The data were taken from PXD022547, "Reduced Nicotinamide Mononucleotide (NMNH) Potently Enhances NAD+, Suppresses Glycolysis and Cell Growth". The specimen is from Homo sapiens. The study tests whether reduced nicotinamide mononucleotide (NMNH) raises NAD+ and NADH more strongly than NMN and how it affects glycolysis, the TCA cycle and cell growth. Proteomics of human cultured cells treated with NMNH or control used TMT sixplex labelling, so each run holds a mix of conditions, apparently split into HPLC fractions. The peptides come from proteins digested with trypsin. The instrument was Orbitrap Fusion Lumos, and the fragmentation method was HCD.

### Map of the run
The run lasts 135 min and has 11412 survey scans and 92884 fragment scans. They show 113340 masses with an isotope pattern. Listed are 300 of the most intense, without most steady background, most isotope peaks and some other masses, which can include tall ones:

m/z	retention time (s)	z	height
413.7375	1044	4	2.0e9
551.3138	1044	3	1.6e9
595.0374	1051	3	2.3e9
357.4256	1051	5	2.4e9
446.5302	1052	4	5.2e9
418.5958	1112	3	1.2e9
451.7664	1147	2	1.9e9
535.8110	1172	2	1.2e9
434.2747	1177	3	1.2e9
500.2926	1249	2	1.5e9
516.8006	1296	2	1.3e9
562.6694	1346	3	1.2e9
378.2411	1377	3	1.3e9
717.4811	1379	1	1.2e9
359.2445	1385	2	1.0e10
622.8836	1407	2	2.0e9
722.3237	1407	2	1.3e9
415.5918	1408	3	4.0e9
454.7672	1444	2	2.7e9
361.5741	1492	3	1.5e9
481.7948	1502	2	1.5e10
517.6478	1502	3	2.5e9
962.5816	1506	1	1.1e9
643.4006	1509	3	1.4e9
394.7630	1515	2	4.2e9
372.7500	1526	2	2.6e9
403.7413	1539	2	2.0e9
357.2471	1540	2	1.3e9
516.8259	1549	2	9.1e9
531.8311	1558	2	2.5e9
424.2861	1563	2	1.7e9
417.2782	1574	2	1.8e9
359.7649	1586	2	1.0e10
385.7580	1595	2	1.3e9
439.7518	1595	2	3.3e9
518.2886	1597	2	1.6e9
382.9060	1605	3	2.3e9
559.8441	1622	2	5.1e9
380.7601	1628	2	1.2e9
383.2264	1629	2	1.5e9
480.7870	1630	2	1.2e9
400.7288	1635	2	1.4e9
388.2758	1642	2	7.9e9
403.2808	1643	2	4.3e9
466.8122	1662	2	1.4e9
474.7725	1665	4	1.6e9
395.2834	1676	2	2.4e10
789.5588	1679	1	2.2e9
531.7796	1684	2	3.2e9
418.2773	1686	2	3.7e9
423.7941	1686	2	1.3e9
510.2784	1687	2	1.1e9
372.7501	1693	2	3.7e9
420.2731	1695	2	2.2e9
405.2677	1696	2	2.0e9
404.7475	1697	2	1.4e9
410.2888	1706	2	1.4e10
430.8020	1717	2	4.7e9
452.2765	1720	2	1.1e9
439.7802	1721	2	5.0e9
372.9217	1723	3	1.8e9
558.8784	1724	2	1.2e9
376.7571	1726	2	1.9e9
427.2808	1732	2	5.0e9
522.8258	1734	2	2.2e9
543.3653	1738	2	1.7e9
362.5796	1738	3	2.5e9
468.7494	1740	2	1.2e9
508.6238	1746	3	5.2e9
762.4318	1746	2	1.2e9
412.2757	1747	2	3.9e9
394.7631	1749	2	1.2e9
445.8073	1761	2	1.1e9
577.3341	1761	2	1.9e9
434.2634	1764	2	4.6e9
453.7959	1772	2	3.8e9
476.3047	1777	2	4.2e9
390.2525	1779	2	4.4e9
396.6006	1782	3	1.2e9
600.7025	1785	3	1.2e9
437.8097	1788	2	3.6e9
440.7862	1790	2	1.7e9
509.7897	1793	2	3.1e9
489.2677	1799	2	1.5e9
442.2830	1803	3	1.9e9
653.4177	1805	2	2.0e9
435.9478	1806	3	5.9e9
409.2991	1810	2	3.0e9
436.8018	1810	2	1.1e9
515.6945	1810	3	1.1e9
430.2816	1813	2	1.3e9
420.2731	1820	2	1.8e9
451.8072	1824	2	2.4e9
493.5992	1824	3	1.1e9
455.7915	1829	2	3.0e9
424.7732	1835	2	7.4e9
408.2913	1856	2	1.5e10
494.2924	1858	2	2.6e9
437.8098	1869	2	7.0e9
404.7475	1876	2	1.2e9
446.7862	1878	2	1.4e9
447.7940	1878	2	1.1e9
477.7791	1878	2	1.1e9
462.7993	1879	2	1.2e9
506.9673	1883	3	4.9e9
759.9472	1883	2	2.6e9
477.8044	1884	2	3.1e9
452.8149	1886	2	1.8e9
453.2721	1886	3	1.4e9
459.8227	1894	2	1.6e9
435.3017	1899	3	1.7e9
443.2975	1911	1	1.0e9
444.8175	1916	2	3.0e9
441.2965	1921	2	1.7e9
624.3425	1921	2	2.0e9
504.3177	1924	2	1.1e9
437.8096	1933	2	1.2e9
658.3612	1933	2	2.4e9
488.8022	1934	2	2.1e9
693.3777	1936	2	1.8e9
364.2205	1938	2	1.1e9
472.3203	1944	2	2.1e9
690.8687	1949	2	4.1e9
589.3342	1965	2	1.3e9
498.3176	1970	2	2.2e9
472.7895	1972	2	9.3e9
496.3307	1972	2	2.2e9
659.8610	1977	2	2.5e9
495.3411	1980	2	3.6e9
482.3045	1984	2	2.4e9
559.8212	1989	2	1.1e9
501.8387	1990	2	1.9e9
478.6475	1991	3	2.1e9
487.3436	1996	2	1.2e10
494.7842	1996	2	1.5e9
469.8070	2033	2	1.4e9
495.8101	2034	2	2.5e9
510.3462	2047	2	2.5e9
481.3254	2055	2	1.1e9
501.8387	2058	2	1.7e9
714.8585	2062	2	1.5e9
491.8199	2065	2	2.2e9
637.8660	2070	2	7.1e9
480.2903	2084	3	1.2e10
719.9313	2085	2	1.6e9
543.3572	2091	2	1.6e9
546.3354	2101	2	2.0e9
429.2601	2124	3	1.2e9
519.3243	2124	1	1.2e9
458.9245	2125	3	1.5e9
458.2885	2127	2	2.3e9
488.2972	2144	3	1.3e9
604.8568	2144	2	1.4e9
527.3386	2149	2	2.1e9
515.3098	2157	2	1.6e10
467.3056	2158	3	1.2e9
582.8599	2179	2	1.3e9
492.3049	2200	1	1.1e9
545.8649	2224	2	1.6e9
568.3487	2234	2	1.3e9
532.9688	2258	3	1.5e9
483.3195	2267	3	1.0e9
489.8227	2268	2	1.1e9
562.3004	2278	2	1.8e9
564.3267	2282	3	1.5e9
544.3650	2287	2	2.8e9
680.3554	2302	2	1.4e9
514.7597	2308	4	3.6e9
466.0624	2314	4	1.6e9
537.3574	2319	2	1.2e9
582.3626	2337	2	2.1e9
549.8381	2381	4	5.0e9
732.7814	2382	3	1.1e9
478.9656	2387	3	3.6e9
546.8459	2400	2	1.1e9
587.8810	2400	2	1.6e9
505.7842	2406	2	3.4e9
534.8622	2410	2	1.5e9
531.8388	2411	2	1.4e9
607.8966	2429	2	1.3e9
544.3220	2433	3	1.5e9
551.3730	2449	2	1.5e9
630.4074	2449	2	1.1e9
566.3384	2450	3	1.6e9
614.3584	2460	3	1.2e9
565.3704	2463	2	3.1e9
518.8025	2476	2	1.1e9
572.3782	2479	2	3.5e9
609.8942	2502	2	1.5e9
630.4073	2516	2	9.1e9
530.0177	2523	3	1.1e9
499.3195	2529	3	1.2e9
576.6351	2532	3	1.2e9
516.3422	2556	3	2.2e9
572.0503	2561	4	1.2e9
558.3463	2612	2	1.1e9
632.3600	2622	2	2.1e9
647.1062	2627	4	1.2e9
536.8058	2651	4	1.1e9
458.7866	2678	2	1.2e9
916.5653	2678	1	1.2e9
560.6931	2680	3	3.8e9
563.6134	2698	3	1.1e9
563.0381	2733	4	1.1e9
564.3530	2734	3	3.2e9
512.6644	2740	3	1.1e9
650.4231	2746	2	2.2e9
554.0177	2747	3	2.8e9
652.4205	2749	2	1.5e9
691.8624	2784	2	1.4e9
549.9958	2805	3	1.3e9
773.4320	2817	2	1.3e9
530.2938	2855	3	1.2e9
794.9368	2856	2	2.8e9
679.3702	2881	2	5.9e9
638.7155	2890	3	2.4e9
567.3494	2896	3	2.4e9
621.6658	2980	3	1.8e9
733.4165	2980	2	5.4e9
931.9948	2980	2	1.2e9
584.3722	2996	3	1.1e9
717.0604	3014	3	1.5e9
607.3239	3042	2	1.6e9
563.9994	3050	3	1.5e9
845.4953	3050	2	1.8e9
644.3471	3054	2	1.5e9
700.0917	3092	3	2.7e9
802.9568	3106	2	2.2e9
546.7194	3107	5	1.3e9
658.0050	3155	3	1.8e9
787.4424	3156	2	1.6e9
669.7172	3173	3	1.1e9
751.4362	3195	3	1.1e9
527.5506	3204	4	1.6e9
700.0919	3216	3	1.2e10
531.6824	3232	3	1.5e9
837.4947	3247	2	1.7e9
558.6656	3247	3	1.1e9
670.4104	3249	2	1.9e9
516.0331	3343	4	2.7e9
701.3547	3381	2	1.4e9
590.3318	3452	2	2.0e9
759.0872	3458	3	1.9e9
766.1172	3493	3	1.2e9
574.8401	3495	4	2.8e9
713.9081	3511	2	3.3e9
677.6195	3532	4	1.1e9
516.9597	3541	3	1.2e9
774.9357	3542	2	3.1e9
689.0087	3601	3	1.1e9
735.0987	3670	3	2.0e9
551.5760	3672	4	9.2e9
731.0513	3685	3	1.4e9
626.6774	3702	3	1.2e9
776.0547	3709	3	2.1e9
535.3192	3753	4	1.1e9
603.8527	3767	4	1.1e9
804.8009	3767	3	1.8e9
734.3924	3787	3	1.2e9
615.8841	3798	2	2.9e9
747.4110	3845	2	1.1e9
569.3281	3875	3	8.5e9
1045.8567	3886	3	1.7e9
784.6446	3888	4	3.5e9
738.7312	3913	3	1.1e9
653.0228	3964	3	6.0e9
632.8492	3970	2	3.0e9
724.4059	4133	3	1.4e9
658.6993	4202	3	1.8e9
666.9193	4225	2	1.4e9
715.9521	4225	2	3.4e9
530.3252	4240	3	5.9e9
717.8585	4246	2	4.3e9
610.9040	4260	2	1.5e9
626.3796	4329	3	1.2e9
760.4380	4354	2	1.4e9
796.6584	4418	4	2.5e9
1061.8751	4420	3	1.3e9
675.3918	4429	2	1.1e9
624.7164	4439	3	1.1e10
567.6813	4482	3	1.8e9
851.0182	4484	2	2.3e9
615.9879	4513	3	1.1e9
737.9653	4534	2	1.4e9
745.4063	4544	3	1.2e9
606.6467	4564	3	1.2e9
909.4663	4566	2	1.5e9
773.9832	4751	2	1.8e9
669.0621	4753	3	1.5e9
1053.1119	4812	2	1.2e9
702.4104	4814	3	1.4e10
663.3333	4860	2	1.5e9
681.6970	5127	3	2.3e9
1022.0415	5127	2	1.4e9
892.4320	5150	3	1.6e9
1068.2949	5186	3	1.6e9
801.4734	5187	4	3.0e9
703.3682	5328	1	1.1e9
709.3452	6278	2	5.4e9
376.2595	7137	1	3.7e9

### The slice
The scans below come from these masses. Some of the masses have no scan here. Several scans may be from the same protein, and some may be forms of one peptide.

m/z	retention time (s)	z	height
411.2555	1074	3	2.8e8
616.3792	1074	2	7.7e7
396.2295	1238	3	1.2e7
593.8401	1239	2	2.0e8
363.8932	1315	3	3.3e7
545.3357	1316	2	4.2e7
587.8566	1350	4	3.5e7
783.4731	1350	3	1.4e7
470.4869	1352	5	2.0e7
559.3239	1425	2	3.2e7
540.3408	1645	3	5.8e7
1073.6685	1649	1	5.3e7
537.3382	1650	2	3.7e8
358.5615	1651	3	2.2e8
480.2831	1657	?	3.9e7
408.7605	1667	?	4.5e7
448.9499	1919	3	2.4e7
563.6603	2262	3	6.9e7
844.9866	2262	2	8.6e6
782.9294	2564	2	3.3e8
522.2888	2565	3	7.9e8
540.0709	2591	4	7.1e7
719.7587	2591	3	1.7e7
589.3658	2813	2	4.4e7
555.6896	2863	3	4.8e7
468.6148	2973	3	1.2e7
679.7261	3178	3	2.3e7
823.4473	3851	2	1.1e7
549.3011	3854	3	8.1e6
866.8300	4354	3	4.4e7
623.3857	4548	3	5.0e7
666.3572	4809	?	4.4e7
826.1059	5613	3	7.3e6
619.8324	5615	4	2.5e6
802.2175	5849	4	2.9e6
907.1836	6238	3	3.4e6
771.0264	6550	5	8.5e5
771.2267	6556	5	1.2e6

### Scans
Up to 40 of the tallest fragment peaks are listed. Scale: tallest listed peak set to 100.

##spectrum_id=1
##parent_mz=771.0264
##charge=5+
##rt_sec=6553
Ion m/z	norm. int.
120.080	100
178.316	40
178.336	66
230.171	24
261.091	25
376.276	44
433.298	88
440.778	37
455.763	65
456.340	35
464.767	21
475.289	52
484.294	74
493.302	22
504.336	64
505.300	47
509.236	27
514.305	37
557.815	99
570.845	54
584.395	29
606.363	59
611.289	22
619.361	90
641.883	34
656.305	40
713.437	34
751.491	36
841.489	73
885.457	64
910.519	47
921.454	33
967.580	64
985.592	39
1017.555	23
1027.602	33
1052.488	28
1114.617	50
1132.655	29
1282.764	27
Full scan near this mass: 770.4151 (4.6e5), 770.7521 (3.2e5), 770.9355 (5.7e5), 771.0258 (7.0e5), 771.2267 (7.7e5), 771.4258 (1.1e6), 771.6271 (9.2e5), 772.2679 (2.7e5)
Annotation: 376.276 y1 +K(tmt); 433.298 y2 +G; 504.336 y3 +A; 619.361 y4 +D; 1017.555 y8; 1114.617 y9 +P; 557.815 y9 2+; 885.457 y15 2+; 584.395 b4; 713.437 b5 +E; 841.489 b6 +Q; 1027.602 b8 +SV; 1282.764 b11 +LAA; 910.519 b7-H2O; 509.236 PPGQE internal; 611.289 PPAMVD internal; 656.305 PPGQEF internal; 120.080 Imm-F; 230.171 whole tag
Match: (tmt)-LGLAEQSVLAALSQAVSLTPPGQEFPPAMVDAGK(tmt) (0.90)
Protein: DNA ligase 1 (LIG1, P18858)

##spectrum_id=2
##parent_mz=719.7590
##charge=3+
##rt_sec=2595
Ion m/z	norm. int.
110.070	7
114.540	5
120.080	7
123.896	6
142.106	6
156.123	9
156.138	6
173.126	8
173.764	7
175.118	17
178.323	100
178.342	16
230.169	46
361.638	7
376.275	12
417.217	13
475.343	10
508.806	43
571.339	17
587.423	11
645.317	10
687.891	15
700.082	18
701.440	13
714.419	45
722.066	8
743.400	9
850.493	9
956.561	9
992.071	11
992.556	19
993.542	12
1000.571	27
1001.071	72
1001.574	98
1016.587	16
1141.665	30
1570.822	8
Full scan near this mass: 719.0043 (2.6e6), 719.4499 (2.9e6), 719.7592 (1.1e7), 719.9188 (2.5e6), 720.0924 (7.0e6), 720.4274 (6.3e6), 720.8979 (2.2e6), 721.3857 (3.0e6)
Annotation: 175.118 y1 +R; 417.217 y3 +NQ; 1016.587 y6 +LK(tmt)E; 508.806 y6 2+; 1570.822 y10; 587.423 b1 +(tmt)-K(tmt); 1141.665 b5; 571.339 b5 2+; 992.071 b10 2+; 230.169 whole tag
Match: (tmt)-K(tmt)YYLDLK(tmt)ENQR (0.90)
Protein: Transcriptional regulator protein Pur-beta (PURB, Q96QR8) (or a close relative)

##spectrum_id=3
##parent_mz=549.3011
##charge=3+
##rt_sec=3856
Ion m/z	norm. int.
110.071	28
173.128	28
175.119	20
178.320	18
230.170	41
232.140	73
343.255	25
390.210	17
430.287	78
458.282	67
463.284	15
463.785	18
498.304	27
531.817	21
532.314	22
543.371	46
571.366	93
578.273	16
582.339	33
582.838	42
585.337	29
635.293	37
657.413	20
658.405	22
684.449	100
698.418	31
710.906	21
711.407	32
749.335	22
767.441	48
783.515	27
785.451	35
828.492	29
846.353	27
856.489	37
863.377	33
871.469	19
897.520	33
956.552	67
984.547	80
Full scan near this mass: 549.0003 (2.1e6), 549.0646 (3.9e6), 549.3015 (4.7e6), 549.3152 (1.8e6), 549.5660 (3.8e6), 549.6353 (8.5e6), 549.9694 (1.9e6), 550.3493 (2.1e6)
Annotation: 175.119 y1 +R; 390.210 y3 +SQ; 578.273 y5 +GM; 635.293 y6 +G; 749.335 y7 +N; 863.377 y8 +N; 343.255 b1 +(tmt)-I; 458.282 b2 +D; 571.366 b3 +I; 684.449 b4 +L; 783.515 b5 +V; 846.353 y8-NH3; 430.287 a2; 543.371 a3; 230.170 whole tag
Match: (tmt)-IDILVNNGGMSQR (0.99)
Protein: Dehydrogenase/reductase SDR family member 7 (DHRS7, Q9Y394)

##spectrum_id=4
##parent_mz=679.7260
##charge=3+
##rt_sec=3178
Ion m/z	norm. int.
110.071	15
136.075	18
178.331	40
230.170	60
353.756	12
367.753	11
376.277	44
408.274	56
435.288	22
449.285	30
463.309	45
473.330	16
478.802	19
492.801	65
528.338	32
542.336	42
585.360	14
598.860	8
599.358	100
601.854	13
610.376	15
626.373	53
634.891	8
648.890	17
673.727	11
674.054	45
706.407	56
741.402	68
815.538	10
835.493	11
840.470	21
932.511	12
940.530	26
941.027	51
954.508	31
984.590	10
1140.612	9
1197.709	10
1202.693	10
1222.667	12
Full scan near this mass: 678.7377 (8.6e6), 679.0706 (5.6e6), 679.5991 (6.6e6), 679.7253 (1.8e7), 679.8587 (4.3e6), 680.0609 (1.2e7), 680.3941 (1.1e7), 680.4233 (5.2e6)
Annotation: 376.277 y1 +K(tmt); 463.309 y2 +S; 626.373 y3 +Y; 741.402 y4 +D; 840.470 y5 +V; 954.508 y6 +N; 1140.612 y8 +SV; 367.753 b2 2+ +(tmt)-K(tmt)F; 449.285 b3 2+ +Y; 984.590 b4 +S; 492.801 b4 2+; 542.336 b5 2+ +V; 1197.709 b6 +N; 599.358 b6 2+; 648.890 b7 2+ +V; 706.407 b8 2+ +D; 673.727 p-H2O 3+; 674.054 p-NH3 3+; 136.075 Imm-Y; 230.170 whole tag
Match: (tmt)-K(tmt)FYSVNVDYSK(tmt) (0.99)
Protein: Cytochrome c oxidase subunit NDUFA4 (NDUFA4, O00483)

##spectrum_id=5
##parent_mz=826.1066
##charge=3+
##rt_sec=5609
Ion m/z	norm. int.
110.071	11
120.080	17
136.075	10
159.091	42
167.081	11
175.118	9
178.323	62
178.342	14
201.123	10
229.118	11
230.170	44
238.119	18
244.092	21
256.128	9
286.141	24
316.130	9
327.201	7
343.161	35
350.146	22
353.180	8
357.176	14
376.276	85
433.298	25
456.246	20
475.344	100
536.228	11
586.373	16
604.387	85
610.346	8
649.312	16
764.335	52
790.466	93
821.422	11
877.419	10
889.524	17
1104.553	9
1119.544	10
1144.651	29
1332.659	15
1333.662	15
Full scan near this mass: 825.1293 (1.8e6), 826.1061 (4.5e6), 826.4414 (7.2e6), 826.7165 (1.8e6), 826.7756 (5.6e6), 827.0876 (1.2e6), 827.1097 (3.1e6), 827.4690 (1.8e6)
Annotation: 376.276 y1 +K(tmt); 475.344 y2 +V; 604.387 y3 +E; 790.466 y4 +W; 1144.651 y8; 229.118 b2 +ID; 286.141 b3 +G; 357.176 b4 +A; 456.246 b5 +V; 1104.553 b10; 1332.659 b12 +LD; 586.373 y3-H2O; 201.123 a2; 238.119 PSA-H2O internal; 244.092 DGA internal; 256.128 PSA internal; 316.130 WE internal; 343.161 DGAV internal; 350.146 PDH internal; 536.228 PDHW internal; 649.312 PDHWL internal; 764.335 PDHWLD internal; 110.071 Imm-H; 159.091 Imm-W; 230.170 whole tag; 1333.662 b12 13C
Match: IDGAVIPDHWLDPSAVWEVK(tmt) (0.99)
Protein: DNA ligase 1 (LIG1, P18858)

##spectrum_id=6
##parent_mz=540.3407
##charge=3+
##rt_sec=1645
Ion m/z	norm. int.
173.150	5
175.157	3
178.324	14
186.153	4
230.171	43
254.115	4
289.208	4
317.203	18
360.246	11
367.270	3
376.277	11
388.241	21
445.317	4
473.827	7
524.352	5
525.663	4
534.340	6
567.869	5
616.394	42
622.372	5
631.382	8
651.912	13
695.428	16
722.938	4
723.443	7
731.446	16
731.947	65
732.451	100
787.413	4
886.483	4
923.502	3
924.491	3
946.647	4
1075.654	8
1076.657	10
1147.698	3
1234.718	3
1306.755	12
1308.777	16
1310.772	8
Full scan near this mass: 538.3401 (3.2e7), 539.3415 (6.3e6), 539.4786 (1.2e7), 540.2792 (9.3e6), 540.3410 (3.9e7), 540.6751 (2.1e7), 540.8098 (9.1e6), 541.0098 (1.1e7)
Annotation: 376.277 y1 +K(tmt); 367.270 y2 2+ +K(tmt); 445.317 y4 2+ +GV; 946.647 y5 +G; 473.827 y5 2+; 524.352 y6 2+ +T; 567.869 y7 2+ +S; 616.394 y8 2+ +P; 651.912 y9 2+ +A; 317.203 b1 +(tmt)-S; 388.241 b2 +A; 787.413 b7; 886.483 b8 +V; 622.372 b9 2+ +K(tmt); 289.208 a1; 360.246 a2; 534.340 p-H2O 3+; 230.171 whole tag
Match: (tmt)-SAPSTGGVK(tmt)K(tmt) (0.99)
Protein: Histone H3.3 (H3-3A, P84243)

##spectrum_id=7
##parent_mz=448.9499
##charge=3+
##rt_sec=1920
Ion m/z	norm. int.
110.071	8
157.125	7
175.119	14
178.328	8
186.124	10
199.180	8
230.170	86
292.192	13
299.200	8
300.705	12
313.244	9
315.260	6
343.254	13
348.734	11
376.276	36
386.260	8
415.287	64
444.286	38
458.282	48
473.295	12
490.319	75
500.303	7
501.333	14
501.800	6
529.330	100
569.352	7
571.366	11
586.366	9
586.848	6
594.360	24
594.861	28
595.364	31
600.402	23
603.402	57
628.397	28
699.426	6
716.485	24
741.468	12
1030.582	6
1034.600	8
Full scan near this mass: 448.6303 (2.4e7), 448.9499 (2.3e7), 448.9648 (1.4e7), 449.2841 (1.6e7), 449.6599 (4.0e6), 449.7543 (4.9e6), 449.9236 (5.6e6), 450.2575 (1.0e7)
Annotation: 175.119 y1 +R; 444.286 y5 2+; 501.800 y6 2+ +D; 343.254 b1 +(tmt)-L; 458.282 b2 +D; 571.366 b3 +I; 699.426 b4 +Q; 315.260 a1; 230.170 whole tag
Match: (tmt)-LDIQNK(tmt)R (0.95)
Protein: Transcriptional regulator protein Pur-beta (PURB, Q96QR8)

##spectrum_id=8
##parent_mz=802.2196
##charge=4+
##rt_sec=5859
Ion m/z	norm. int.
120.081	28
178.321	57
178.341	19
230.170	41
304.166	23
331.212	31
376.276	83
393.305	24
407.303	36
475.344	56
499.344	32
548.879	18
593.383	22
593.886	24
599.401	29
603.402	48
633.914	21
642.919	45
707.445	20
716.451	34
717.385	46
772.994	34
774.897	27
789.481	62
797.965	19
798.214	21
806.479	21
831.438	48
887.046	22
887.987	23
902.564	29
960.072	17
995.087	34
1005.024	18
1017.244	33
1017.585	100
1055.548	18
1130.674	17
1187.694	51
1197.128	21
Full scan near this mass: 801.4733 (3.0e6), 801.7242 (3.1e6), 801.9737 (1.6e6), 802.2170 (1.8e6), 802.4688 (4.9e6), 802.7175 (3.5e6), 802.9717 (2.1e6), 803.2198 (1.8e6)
Annotation: 376.276 y1 +K(tmt); 331.212 y3 2+ +RE; 717.385 y10 2+; 774.897 y11 2+ +D; 831.438 y12 2+ +L; 887.987 y13 2+ +I; 1005.024 y15 2+ +SF; 1055.548 y16 2+ +T; 1197.128 y19 2+ +PSV; 407.303 b3 2+ +(tmt)-IK(tmt)L; 499.344 b5 2+ +PS; 548.879 b6 2+ +V; 599.401 b7 2+ +T; 642.919 b8 2+ +S; 716.451 b9 2+ +F; 772.994 b10 2+ +I; 887.046 b12 2+ +LD; 633.914 b8-H2O 2+; 707.445 b9-H2O 2+; 797.965 p-NH3 4+; 120.081 Imm-F; 230.170 whole tag; 798.214 p-NH3 4+ 13C
Match: (tmt)-IK(tmt)LPSVTSFILDTEAVAWDREK(tmt) (0.99)
Protein: DNA ligase 1 (LIG1, P18858)

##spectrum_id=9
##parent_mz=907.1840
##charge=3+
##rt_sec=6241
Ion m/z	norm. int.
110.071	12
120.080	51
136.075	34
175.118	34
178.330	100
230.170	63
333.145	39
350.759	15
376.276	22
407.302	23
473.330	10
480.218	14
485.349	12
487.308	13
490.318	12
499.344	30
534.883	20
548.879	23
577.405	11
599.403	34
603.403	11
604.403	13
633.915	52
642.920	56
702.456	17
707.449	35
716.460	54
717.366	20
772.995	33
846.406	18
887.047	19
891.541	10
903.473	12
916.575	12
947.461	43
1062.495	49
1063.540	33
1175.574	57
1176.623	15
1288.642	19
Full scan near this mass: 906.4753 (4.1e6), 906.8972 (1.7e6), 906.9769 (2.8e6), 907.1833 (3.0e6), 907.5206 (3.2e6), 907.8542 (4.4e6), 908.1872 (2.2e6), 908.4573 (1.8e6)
Against scan 8, the neutral mass is about 486.32 Da lighter. Shared peaks include that scan's b3 2+, b5 2+, b6 2+, b7 2+, b8 2+, b9 2+, b10 2+ and b12 2+.
Annotation: 175.118 y1 +R; 717.366 y6; 846.406 y7 +E; 947.461 y8 +T; 1062.495 y9 +D; 1175.574 y10 +L; 1288.642 y11 +I; 350.759 b2 2+ +(tmt)-IK(tmt); 407.302 b3 2+ +L; 499.344 b5 2+ +PS; 548.879 b6 2+ +V; 599.403 b7 2+ +T; 642.920 b8 2+ +S; 716.460 b9 2+ +F; 772.995 b10 2+ +I; 887.047 b12 2+ +LD; 633.915 b8-H2O 2+; 707.449 b9-H2O 2+; 120.080 Imm-F; 230.170 whole tag
Match: (tmt)-IK(tmt)LPSVTSFILDTEAVAWDR (0.99)
Protein: DNA ligase 1 (LIG1, P18858)

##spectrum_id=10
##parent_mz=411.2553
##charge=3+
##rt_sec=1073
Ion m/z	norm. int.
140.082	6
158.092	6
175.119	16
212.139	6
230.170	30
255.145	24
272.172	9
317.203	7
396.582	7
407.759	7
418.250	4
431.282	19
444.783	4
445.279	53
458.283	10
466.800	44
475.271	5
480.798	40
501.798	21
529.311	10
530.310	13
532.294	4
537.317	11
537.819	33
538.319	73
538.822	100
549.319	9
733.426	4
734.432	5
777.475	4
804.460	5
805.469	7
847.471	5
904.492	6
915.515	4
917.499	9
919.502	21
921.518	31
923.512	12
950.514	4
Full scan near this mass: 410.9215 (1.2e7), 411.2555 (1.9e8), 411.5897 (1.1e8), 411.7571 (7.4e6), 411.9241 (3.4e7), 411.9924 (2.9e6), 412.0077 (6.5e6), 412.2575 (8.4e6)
Annotation: 175.119 y1 +R; 272.172 y2 +P; 407.759 y6 2+; 458.283 y7 2+ +T; 317.203 b1 +(tmt)-S; 418.250 b2 +T; 475.271 b3 +G; 532.294 b4 +G; 445.279 b5 2+ +K(tmt); 480.798 b6 2+ +A; 158.092 y1-NH3; 255.145 y2-NH3; 230.170 whole tag
Match: (tmt)-STGGK(tmt)APR (0.99)
Protein: Histone H3.3 (H3-3A, P84243) (or a close relative)

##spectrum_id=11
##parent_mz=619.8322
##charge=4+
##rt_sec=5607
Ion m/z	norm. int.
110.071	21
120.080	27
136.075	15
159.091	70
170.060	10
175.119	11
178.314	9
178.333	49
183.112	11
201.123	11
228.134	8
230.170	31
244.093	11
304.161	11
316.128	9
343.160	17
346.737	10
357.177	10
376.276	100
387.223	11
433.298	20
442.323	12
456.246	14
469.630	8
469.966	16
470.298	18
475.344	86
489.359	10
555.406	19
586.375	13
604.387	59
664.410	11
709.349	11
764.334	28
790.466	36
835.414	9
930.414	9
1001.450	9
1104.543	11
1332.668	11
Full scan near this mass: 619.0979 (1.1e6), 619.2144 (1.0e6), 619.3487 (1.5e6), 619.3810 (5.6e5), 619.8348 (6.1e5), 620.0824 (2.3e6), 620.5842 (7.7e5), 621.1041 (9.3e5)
Same neutral mass as scan 5, in a different charge state and at about the same time. The peaks in common include scan 5's b4, b5, b10, b12, y1, y2, y3 and y4.
Annotation: 376.276 y1 +K(tmt); 475.344 y2 +V; 604.387 y3 +E; 790.466 y4 +W; 357.177 b4; 456.246 b5 +V; 1104.543 b10; 1332.668 b12 +LD; 586.375 y3-H2O; 387.223 y4-NH3 2+; 201.123 a2; 228.134 GAV internal; 244.093 DGA internal; 316.128 WE internal; 343.160 DGAV internal; 764.334 PDHWLD internal; 110.071 Imm-H; 159.091 Imm-W; 230.170 whole tag
Match: IDGAVIPDHWLDPSAVWEVK(tmt) (0.90)
Protein: DNA ligase 1 (LIG1, P18858)

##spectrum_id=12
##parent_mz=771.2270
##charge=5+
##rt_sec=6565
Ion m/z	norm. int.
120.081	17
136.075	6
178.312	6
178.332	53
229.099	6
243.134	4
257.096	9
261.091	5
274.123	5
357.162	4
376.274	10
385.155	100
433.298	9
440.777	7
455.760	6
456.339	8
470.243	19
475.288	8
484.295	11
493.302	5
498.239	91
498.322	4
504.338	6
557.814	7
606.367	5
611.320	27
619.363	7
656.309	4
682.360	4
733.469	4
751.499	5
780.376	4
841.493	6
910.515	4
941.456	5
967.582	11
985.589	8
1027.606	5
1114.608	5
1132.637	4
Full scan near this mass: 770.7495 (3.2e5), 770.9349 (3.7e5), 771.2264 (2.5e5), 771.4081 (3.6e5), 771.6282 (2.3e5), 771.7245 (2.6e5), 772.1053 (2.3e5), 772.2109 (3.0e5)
Annotation: 376.274 y1 +K(tmt); 433.298 y2 +G; 504.338 y3 +A; 619.363 y4 +D; 1114.608 y9; 557.814 y9 2+; 841.493 b6; 1027.606 b8 +SV; 910.515 b7-H2O; 120.081 Imm-F
Match: (tmt)-LGLAEQSVLAALSQAVSLTPPGQEFPPAMVDAGK(tmt) as its M+1 isotope (0.60)
Protein: DNA ligase 1 (LIG1, P18858), if the peptide is right

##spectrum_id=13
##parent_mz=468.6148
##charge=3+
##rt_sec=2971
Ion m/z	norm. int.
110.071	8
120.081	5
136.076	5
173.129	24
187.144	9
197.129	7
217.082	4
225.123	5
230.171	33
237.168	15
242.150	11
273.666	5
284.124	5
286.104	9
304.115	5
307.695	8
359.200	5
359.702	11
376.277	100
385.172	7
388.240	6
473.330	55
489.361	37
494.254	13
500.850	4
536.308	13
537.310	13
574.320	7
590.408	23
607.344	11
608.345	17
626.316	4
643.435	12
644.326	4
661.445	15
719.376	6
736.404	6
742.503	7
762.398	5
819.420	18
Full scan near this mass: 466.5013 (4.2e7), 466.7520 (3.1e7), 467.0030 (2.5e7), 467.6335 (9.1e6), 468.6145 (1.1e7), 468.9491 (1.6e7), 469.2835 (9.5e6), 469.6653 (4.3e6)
Annotation: 376.277 y1 +K(tmt); 489.361 y2 +L; 590.408 y3 +T; 661.445 y4 +A; 242.150 b2 +IQ; 644.326 b6; 643.435 y4-H2O; 742.503 y5-H2O; 225.123 b2-NH3; 626.316 b6-H2O; 286.104 TDS-H2O internal; 304.115 TDS internal; 230.171 whole tag
Match: IQTDSVVATLK(tmt) (0.99)
Protein: Porphobilinogen deaminase (HMBS, P08397)

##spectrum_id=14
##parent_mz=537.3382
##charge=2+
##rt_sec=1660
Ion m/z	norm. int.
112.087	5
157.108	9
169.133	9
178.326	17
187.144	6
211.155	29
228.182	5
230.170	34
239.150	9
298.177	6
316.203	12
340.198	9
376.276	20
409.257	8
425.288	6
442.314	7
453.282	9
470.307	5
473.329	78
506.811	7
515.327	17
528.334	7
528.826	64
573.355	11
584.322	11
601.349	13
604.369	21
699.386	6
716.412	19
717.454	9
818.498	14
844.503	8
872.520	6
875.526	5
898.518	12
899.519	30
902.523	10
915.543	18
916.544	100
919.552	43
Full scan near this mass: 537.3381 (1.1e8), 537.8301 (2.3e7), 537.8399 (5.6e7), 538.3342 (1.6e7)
Annotation: 376.276 y1 +K(tmt); 473.329 y2 +P; 604.369 y3 +M; 717.454 y4 +I; 818.498 y5 +T; 470.307 b4; 601.349 b5 +M; 239.150 b2-NH3; 340.198 b3-NH3; 453.282 b4-NH3; 584.322 b5-NH3; 228.182 a2; 442.314 a4; 573.355 a5; 528.334 p-H2O 2+; 528.826 p-NH3 2+; 112.087 Imm-R-NH3; 230.170 whole tag
Match: RVTIMPK(tmt) (0.99)
Protein: Histone H3.3 (H3-3A, P84243) (or a close relative)

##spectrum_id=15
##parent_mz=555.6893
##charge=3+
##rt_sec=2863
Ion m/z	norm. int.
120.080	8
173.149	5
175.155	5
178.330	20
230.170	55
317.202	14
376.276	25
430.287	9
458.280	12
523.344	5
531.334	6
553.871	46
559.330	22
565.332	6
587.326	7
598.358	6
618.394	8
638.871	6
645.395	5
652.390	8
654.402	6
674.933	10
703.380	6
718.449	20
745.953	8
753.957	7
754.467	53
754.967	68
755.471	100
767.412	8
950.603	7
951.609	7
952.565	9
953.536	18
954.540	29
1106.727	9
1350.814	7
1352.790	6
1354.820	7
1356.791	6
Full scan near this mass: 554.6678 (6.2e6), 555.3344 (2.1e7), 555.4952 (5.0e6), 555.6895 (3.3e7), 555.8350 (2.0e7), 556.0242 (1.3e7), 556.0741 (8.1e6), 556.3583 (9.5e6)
Annotation: 376.276 y1 +K(tmt); 1106.727 y5; 553.871 y5 2+; 618.394 y6 2+ +E; 674.933 y7 2+ +I; 317.202 b1 +(tmt)-S; 430.287 b2 +I; 559.330 b3 +E; 645.395 b7 2+; 531.334 a3; 230.170 whole tag
Match: (tmt)-SIEPYLK(tmt)K(tmt) (0.99)
Protein: Succinate dehydrogenase [ubiquinone] iron-sulfur subunit, mitochondrial (SDHB, P21912)

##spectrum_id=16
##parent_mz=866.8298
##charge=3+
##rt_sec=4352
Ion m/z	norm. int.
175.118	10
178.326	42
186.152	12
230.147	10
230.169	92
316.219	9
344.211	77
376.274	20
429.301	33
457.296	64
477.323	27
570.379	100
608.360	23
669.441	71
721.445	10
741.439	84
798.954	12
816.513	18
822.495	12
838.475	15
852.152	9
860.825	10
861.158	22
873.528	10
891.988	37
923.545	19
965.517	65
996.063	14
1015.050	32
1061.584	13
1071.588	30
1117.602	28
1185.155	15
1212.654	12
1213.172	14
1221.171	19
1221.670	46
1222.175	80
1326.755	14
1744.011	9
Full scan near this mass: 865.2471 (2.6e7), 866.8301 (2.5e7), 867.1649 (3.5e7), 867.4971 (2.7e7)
Annotation: 376.274 y1 +K(tmt); 477.323 y2 +T; 608.360 y3 +M; 721.445 y4 +L; 822.495 y5 +T; 923.545 y6 +T; 741.439 y10 2+; 798.954 y11 2+ +D; 891.988 y13 2+ +GE; 965.517 y14 2+ +F; 1015.050 y15 2+ +V; 1071.588 y16 2+ +L; 344.211 b1 +(tmt)-N; 457.296 b2 +I; 570.379 b3 +L; 669.441 b4 +V; 816.513 b5 +F; 873.528 b6 +G; 1117.602 b8 +ED; 838.475 b12 2+; 996.063 b15 2+ +TTL; 1061.584 b16 2+ +M; 316.219 a1; 429.301 a2; 860.825 p-H2O 3+; 861.158 p-NH3 3+; 230.169 whole tag
Match: (tmt)-NILVFGEDGSGK(tmt)TTLMTK(tmt) (0.99)
Protein: Cytoplasmic dynein 1 light intermediate chain 2 (DYNC1LI2, O43237)

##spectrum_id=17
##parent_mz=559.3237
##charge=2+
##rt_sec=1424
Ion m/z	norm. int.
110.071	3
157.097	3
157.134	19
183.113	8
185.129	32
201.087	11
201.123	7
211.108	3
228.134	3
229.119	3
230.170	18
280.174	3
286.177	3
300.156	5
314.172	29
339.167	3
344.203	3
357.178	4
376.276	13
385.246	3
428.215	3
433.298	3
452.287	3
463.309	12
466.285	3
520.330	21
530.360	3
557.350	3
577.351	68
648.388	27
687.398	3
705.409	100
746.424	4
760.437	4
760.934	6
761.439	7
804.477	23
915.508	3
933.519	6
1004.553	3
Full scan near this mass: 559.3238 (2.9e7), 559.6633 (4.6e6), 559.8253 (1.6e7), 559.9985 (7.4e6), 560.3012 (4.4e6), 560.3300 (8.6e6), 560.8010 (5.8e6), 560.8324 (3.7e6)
Annotation: 376.276 y1 +K(tmt); 463.309 y2 +S; 520.330 y3 +G; 577.351 y4 +G; 648.388 y5 +A; 705.409 y6 +G; 804.477 y7 +V; 933.519 y8 +E; 1004.553 y9 +A; 185.129 b2 +IA; 314.172 b3 +E; 687.398 y6-H2O; 344.203 y6-H2O 2+; 915.508 y8-H2O; 157.134 a2; 286.177 a3; 157.097 VG internal; 201.087 AE internal; 201.123 EV-CO internal; 211.108 EV-H2O internal; 228.134 VGA internal; 229.119 EV internal; 300.156 AEV internal; 357.178 AEVG internal; 230.170 whole tag
Match: IAEVGAGGSK(tmt) (0.99)
Protein: Transcriptional regulator protein Pur-beta (PURB, Q96QR8)

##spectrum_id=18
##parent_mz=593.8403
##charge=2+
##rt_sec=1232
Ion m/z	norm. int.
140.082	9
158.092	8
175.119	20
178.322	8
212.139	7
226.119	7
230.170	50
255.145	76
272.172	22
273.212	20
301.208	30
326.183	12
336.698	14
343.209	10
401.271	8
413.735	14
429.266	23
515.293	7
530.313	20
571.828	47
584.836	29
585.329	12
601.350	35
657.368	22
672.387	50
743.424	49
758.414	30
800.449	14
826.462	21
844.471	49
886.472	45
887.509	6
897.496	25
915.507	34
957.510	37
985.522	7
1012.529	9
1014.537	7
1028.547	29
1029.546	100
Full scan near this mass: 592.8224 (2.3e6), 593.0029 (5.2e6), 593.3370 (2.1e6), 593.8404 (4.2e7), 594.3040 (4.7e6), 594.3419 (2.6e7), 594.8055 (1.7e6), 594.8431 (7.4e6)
Annotation: 175.119 y1 +R; 272.172 y2 +P; 343.209 y3 +A; 515.293 y5 +AT; 657.368 y7 +AA; 758.414 y8 +T; 886.472 y9 +Q; 301.208 b1 +(tmt)-A; 429.266 b2 +Q; 530.313 b3 +T; 601.350 b4 +A; 672.387 b5 +A; 743.424 b6 +A; 844.471 b7 +T; 915.507 b8 +A; 158.092 y1-NH3; 255.145 y2-NH3; 326.183 y3-NH3; 826.462 b7-H2O; 897.496 b8-H2O; 273.212 a1; 401.271 a2; 887.509 a8; 584.836 p-H2O 2+; 585.329 p-NH3 2+; 230.170 whole tag
Match: (tmt)-AQTAAATAPR (0.99)
Protein: Succinate dehydrogenase [ubiquinone] iron-sulfur subunit, mitochondrial (SDHB, P21912)

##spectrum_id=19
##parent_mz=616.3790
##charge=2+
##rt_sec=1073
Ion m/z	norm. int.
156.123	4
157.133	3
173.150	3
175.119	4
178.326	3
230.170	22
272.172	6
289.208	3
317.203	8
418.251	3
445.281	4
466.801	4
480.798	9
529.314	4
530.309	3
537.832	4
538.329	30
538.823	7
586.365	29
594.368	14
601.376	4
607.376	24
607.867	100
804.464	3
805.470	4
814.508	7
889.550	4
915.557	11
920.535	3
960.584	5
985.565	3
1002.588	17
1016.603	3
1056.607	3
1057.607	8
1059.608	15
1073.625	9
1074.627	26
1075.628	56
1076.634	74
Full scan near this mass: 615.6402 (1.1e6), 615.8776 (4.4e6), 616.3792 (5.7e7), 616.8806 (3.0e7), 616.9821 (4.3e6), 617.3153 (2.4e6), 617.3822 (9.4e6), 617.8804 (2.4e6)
Same neutral mass as scan 10, in a different charge state and at about the same time. Shared peaks include scan 10's b1, b2, b5 2+, b6 2+, y1 and y2.
Annotation: 175.119 y1 +R; 272.172 y2 +P; 814.508 y6; 915.557 y7 +T; 317.203 b1 +(tmt)-S; 418.251 b2 +T; 889.550 b5 +GGK(tmt); 445.281 b5 2+; 960.584 b6 +A; 480.798 b6 2+; 289.208 a1; 607.376 p-H2O 2+; 607.867 p-NH3 2+; 230.170 whole tag
Match: (tmt)-STGGK(tmt)APR (0.99)
Protein: Histone H3.3 (H3-3A, P84243) (or a close relative)

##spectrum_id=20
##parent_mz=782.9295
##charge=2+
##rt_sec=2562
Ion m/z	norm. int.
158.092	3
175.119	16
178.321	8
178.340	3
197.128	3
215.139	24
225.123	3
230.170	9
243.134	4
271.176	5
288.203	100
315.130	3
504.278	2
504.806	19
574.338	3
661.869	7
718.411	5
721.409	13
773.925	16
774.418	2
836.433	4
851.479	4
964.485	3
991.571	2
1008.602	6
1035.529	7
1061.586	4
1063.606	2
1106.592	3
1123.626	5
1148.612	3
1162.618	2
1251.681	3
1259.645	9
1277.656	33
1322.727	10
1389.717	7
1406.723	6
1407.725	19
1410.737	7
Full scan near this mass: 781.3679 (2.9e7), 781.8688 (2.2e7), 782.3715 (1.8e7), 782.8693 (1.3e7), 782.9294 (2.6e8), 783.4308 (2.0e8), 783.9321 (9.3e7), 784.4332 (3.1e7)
Annotation: 175.119 y1 +R; 288.203 y2 +L; 504.278 y4 +TD; 1008.602 y6 +FK(tmt); 504.806 y6 2+; 1123.626 y7 +D; 1251.681 y8 +Q; 1322.727 y9 +A; 661.869 y9 2+; 718.411 y10 2+ +I; 243.134 b2 +EI; 1061.586 b7; 1162.618 b8 +T; 1277.656 b9 +D; 158.092 y1-NH3; 271.176 y2-NH3; 991.571 y6-NH3; 1106.592 y7-NH3; 225.123 b2-H2O; 1259.645 b9-H2O; 215.139 a2; 773.925 p-H2O 2+; 774.418 p-NH3 2+; 315.130 AQD internal; 574.338 K(tmt)TD internal; 721.409 DFK(tmt)T internal; 230.170 whole tag
Match: EIAQDFK(tmt)TDLR (0.99)
Protein: Histone H3.3 (H3-3A, P84243) (or a close relative)

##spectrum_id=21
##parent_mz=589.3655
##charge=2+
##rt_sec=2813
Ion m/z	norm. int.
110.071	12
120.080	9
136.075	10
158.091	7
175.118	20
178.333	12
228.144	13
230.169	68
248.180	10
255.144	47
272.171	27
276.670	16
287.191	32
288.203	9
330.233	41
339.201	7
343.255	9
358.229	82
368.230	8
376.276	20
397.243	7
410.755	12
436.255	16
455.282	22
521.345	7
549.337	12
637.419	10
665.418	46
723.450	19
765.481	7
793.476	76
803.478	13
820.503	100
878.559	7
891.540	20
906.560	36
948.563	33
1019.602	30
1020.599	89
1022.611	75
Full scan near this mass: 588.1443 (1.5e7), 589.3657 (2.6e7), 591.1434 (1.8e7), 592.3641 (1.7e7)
Annotation: 175.118 y1 +R; 272.171 y2 +P; 723.450 y6; 820.503 y7 +P; 410.755 y7 2+; 891.540 y8 +A; 287.191 b1 +(tmt)-G; 358.229 b2 +A; 455.282 b3 +P; 665.418 b5 +PL; 793.476 b6 +Q; 906.560 b7 +L; 158.091 y1-NH3; 255.144 y2-NH3; 368.230 y3-NH3; 803.478 y7-NH3; 330.233 a2; 637.419 a5; 765.481 a6; 339.201 PLQ internal; 436.255 PPLQ internal; 549.337 PPLQL internal; 230.169 whole tag
Match: (tmt)-GAPPLQLPR (0.99)
Protein: Forkhead box protein K2 (FOXK2, Q01167)

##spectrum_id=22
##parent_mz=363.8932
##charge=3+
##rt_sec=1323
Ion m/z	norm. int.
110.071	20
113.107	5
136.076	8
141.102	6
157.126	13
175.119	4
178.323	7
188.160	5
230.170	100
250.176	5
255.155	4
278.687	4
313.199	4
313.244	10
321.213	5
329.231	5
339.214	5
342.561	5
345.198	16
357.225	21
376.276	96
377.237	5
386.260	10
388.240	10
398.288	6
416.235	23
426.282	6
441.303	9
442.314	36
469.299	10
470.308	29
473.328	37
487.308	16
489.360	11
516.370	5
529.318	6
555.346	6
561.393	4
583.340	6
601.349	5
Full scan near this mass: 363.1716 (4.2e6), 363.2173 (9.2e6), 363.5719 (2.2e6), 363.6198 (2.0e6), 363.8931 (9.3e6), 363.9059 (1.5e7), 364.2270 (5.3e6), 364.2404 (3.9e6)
Relative to scan 14, this peptide measures about 16.00 Da heavier. Recurring here: that scan's b4, y1 and y2.
Annotation: 376.276 y1 +K(tmt); 473.328 y2 +P; 357.225 b3 +RVT; 470.308 b4 +I; 339.214 b3-H2O; 329.231 a3; 442.314 a4; 342.561 p-CH4SO 3+; 230.170 whole tag
Match: RVTIM(ox)PK(tmt) (0.98)
Protein: Histone H3.3 (H3-3A, P84243) (or a close relative)

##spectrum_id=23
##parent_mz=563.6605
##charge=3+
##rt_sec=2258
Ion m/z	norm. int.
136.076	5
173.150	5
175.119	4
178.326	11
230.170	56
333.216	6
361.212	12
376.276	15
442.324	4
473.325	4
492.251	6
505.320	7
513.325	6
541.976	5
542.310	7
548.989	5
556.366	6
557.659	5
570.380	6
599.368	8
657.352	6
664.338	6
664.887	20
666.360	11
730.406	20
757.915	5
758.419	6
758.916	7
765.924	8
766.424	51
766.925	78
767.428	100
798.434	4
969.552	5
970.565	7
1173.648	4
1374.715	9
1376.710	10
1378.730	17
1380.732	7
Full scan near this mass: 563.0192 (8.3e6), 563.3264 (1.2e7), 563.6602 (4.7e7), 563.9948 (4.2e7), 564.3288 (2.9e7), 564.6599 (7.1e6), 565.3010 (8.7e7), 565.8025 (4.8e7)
Annotation: 376.276 y1 +K(tmt); 505.320 y2 +E; 513.325 y4 2+ +YK(tmt); 599.368 y6 2+ +AT; 664.887 y7 2+ +M; 361.212 b1 +(tmt)-M; 492.251 b2 +M; 664.338 b4 +AT; 657.352 b7 2+ +YK(tmt)E; 333.216 a1; 557.659 p-H2O 3+; 136.076 Imm-Y; 230.170 whole tag
Match: (tmt)-MMATYK(tmt)EK(tmt) (0.99)
Protein: Succinate dehydrogenase [ubiquinone] iron-sulfur subunit, mitochondrial (SDHB, P21912)

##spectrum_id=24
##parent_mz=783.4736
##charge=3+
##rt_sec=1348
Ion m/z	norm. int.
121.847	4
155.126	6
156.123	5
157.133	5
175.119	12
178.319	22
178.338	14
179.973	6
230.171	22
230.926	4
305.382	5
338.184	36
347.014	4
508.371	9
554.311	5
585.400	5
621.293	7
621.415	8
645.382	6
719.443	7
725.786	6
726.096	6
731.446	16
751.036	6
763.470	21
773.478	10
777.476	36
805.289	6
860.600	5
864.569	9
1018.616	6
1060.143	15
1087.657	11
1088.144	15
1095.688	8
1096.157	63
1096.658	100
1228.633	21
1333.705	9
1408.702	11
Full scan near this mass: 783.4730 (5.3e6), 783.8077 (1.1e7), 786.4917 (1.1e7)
Annotation: 175.119 y1 +R; 621.293 y6; 554.311 y8 2+ +K(tmt)E; 1333.705 y10 +PE; 508.371 b3 2+ +(tmt)-AK(tmt)K(tmt); 621.415 b5 2+ +PE; 864.569 b7 2+ +K(tmt)E; 1087.657 b12 2+; 777.476 p-H2O 3+; 230.171 whole tag
Match: (tmt)-AK(tmt)K(tmt)PEK(tmt)EASNSSR (0.90)
Protein: DNA ligase 1 (LIG1, P18858)

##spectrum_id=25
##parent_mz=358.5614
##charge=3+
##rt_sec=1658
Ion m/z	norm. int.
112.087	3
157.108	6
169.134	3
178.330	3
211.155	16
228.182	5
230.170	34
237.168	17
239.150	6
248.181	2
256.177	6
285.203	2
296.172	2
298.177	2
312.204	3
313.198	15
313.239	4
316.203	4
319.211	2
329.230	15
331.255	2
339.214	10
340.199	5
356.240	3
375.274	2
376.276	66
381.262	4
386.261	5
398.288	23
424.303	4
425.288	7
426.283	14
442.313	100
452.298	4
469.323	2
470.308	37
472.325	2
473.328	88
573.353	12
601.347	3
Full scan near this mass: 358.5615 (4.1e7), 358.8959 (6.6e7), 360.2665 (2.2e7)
The same neutral mass as scan 14, at another charge and at about the same time. Shared peaks include that scan's b4, b5, y1 and y2.
Annotation: 376.276 y1 +K(tmt); 473.328 y2 +P; 237.168 y2 2+; 256.177 b2 +RV; 470.308 b4 +TI; 601.347 b5 +M; 239.150 b2-NH3; 339.214 b3-H2O; 340.199 b3-NH3; 452.298 b4-H2O; 228.182 a2; 329.230 a3; 442.313 a4; 573.353 a5; 112.087 Imm-R-NH3; 230.170 whole tag
Match: RVTIMPK(tmt) (0.95)
Protein: Histone H3.3 (H3-3A, P84243) (or a close relative)

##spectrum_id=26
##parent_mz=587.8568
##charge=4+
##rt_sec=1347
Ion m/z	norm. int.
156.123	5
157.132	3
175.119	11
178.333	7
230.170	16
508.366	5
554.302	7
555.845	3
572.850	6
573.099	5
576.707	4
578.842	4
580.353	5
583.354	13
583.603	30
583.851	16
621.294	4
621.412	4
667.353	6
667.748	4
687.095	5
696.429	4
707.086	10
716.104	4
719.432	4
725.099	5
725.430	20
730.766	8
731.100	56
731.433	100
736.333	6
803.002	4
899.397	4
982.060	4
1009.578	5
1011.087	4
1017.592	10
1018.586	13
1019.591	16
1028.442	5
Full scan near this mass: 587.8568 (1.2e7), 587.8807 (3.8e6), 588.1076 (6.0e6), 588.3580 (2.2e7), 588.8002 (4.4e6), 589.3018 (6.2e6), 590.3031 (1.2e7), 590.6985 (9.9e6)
The same neutral mass as scan 24, in a different charge state and at about the same time. Recurring here: that scan's b3 2+, b5 2+, y1, y6 and y8 2+.
Annotation: 175.119 y1 +R; 621.294 y6; 554.302 y8 2+ +K(tmt)E; 667.353 y10 2+ +PE; 508.366 b3 2+ +(tmt)-AK(tmt)K(tmt); 621.412 b5 2+ +PE; 576.707 b7 3+ +K(tmt)E; 696.429 b11 3+; 725.430 b12 3+ +S; 583.354 p-H2O 4+; 583.603 p-NH3 4+; 230.170 whole tag; 583.851 p-NH3 4+ 13C
Match: (tmt)-AK(tmt)K(tmt)PEK(tmt)EASNSSR (0.90)
Protein: DNA ligase 1 (LIG1, P18858)

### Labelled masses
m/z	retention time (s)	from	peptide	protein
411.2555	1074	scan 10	(tmt)-STGGK(tmt)APR	H3-3A (or a close relative)
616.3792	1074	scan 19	(tmt)-STGGK(tmt)APR	H3-3A (or a close relative)
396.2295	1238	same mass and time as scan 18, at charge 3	(tmt)-AQTAAATAPR	SDHB
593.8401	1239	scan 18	(tmt)-AQTAAATAPR	SDHB
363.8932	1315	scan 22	RVTIM(ox)PK(tmt)	H3-3A (or a close relative)
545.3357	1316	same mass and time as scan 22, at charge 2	RVTIM(ox)PK(tmt)	H3-3A (or a close relative)
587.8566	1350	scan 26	(tmt)-AK(tmt)K(tmt)PEK(tmt)EASNSSR	LIG1
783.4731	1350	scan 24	(tmt)-AK(tmt)K(tmt)PEK(tmt)EASNSSR	LIG1
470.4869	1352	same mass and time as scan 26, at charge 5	(tmt)-AK(tmt)K(tmt)PEK(tmt)EASNSSR	LIG1
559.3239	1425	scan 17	IAEVGAGGSK(tmt)	PURB
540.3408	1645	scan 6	(tmt)-SAPSTGGVK(tmt)K(tmt)	H3-3A
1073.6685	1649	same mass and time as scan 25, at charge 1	RVTIMPK(tmt)	H3-3A (or a close relative)
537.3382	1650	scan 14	RVTIMPK(tmt)	H3-3A (or a close relative)
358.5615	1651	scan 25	RVTIMPK(tmt)	H3-3A (or a close relative)
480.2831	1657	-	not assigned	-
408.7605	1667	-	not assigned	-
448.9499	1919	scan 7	(tmt)-LDIQNK(tmt)R	PURB
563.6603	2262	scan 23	(tmt)-MMATYK(tmt)EK(tmt)	SDHB
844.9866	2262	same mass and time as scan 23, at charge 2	(tmt)-MMATYK(tmt)EK(tmt)	SDHB
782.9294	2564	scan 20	EIAQDFK(tmt)TDLR	H3-3A (or a close relative)
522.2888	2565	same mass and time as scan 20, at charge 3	EIAQDFK(tmt)TDLR	H3-3A (or a close relative)
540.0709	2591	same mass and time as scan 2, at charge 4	(tmt)-K(tmt)YYLDLK(tmt)ENQR	PURB (or a close relative)
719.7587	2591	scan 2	(tmt)-K(tmt)YYLDLK(tmt)ENQR	PURB (or a close relative)
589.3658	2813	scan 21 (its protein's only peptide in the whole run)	(tmt)-GAPPLQLPR	FOXK2 (rests on one peptide)
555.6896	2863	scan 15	(tmt)-SIEPYLK(tmt)K(tmt)	SDHB
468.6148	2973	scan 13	IQTDSVVATLK(tmt)	HMBS
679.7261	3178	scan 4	(tmt)-K(tmt)FYSVNVDYSK(tmt)	NDUFA4
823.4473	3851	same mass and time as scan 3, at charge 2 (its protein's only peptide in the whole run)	(tmt)-IDILVNNGGMSQR	DHRS7 (rests on one peptide)
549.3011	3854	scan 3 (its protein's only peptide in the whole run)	(tmt)-IDILVNNGGMSQR	DHRS7 (rests on one peptide)
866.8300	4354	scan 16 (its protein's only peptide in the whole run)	(tmt)-NILVFGEDGSGK(tmt)TTLMTK(tmt)	DYNC1LI2 (rests on one peptide)
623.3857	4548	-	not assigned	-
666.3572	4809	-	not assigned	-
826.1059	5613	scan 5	IDGAVIPDHWLDPSAVWEVK(tmt)	LIG1
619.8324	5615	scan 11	IDGAVIPDHWLDPSAVWEVK(tmt)	LIG1
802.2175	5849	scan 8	(tmt)-IK(tmt)LPSVTSFILDTEAVAWDREK(tmt)	LIG1
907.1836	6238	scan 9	(tmt)-IK(tmt)LPSVTSFILDTEAVAWDR	LIG1
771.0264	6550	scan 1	(tmt)-LGLAEQSVLAALSQAVSLTPPGQEFPPAMVDAGK(tmt)	LIG1
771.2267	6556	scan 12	(tmt)-LGLAEQSVLAALSQAVSLTPPGQEFPPAMVDAGK(tmt) as its M+1 isotope (uncertain)	LIG1, if the peptide is right

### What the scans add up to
- Scans 1, 5, 8, 9, 11, 24 and 26: 5 peptides of DNA ligase 1 (LIG1, P18858). These scans cover residues 17-29, 452-485, 608-629 and 826-845 of its 919 residues. Scan 12 may belong here too.
- Scans 2, 7 and 17: 3 peptides of Transcriptional regulator protein Pur-beta (PURB, Q96QR8). These scans cover residues 39-45, 61-70 and 130-140 of its 312 residues. 1 of the peptides could also come from a close relative.
- Scans 6, 10, 14, 19, 20, 22 and 25: 4 peptides of Histone H3.3 (H3-3A, P84243). These scans cover residues 11-18, 29-38, 74-84 and 117-123 of its 136 residues. 3 of the peptides could also come from a close relative.
- Scans 15, 18 and 23: 3 peptides of Succinate dehydrogenase [ubiquinone] iron-sulfur subunit, mitochondrial (SDHB, P21912). These scans cover residues 29-38, 152-159 and 269-276 of its 280 residues.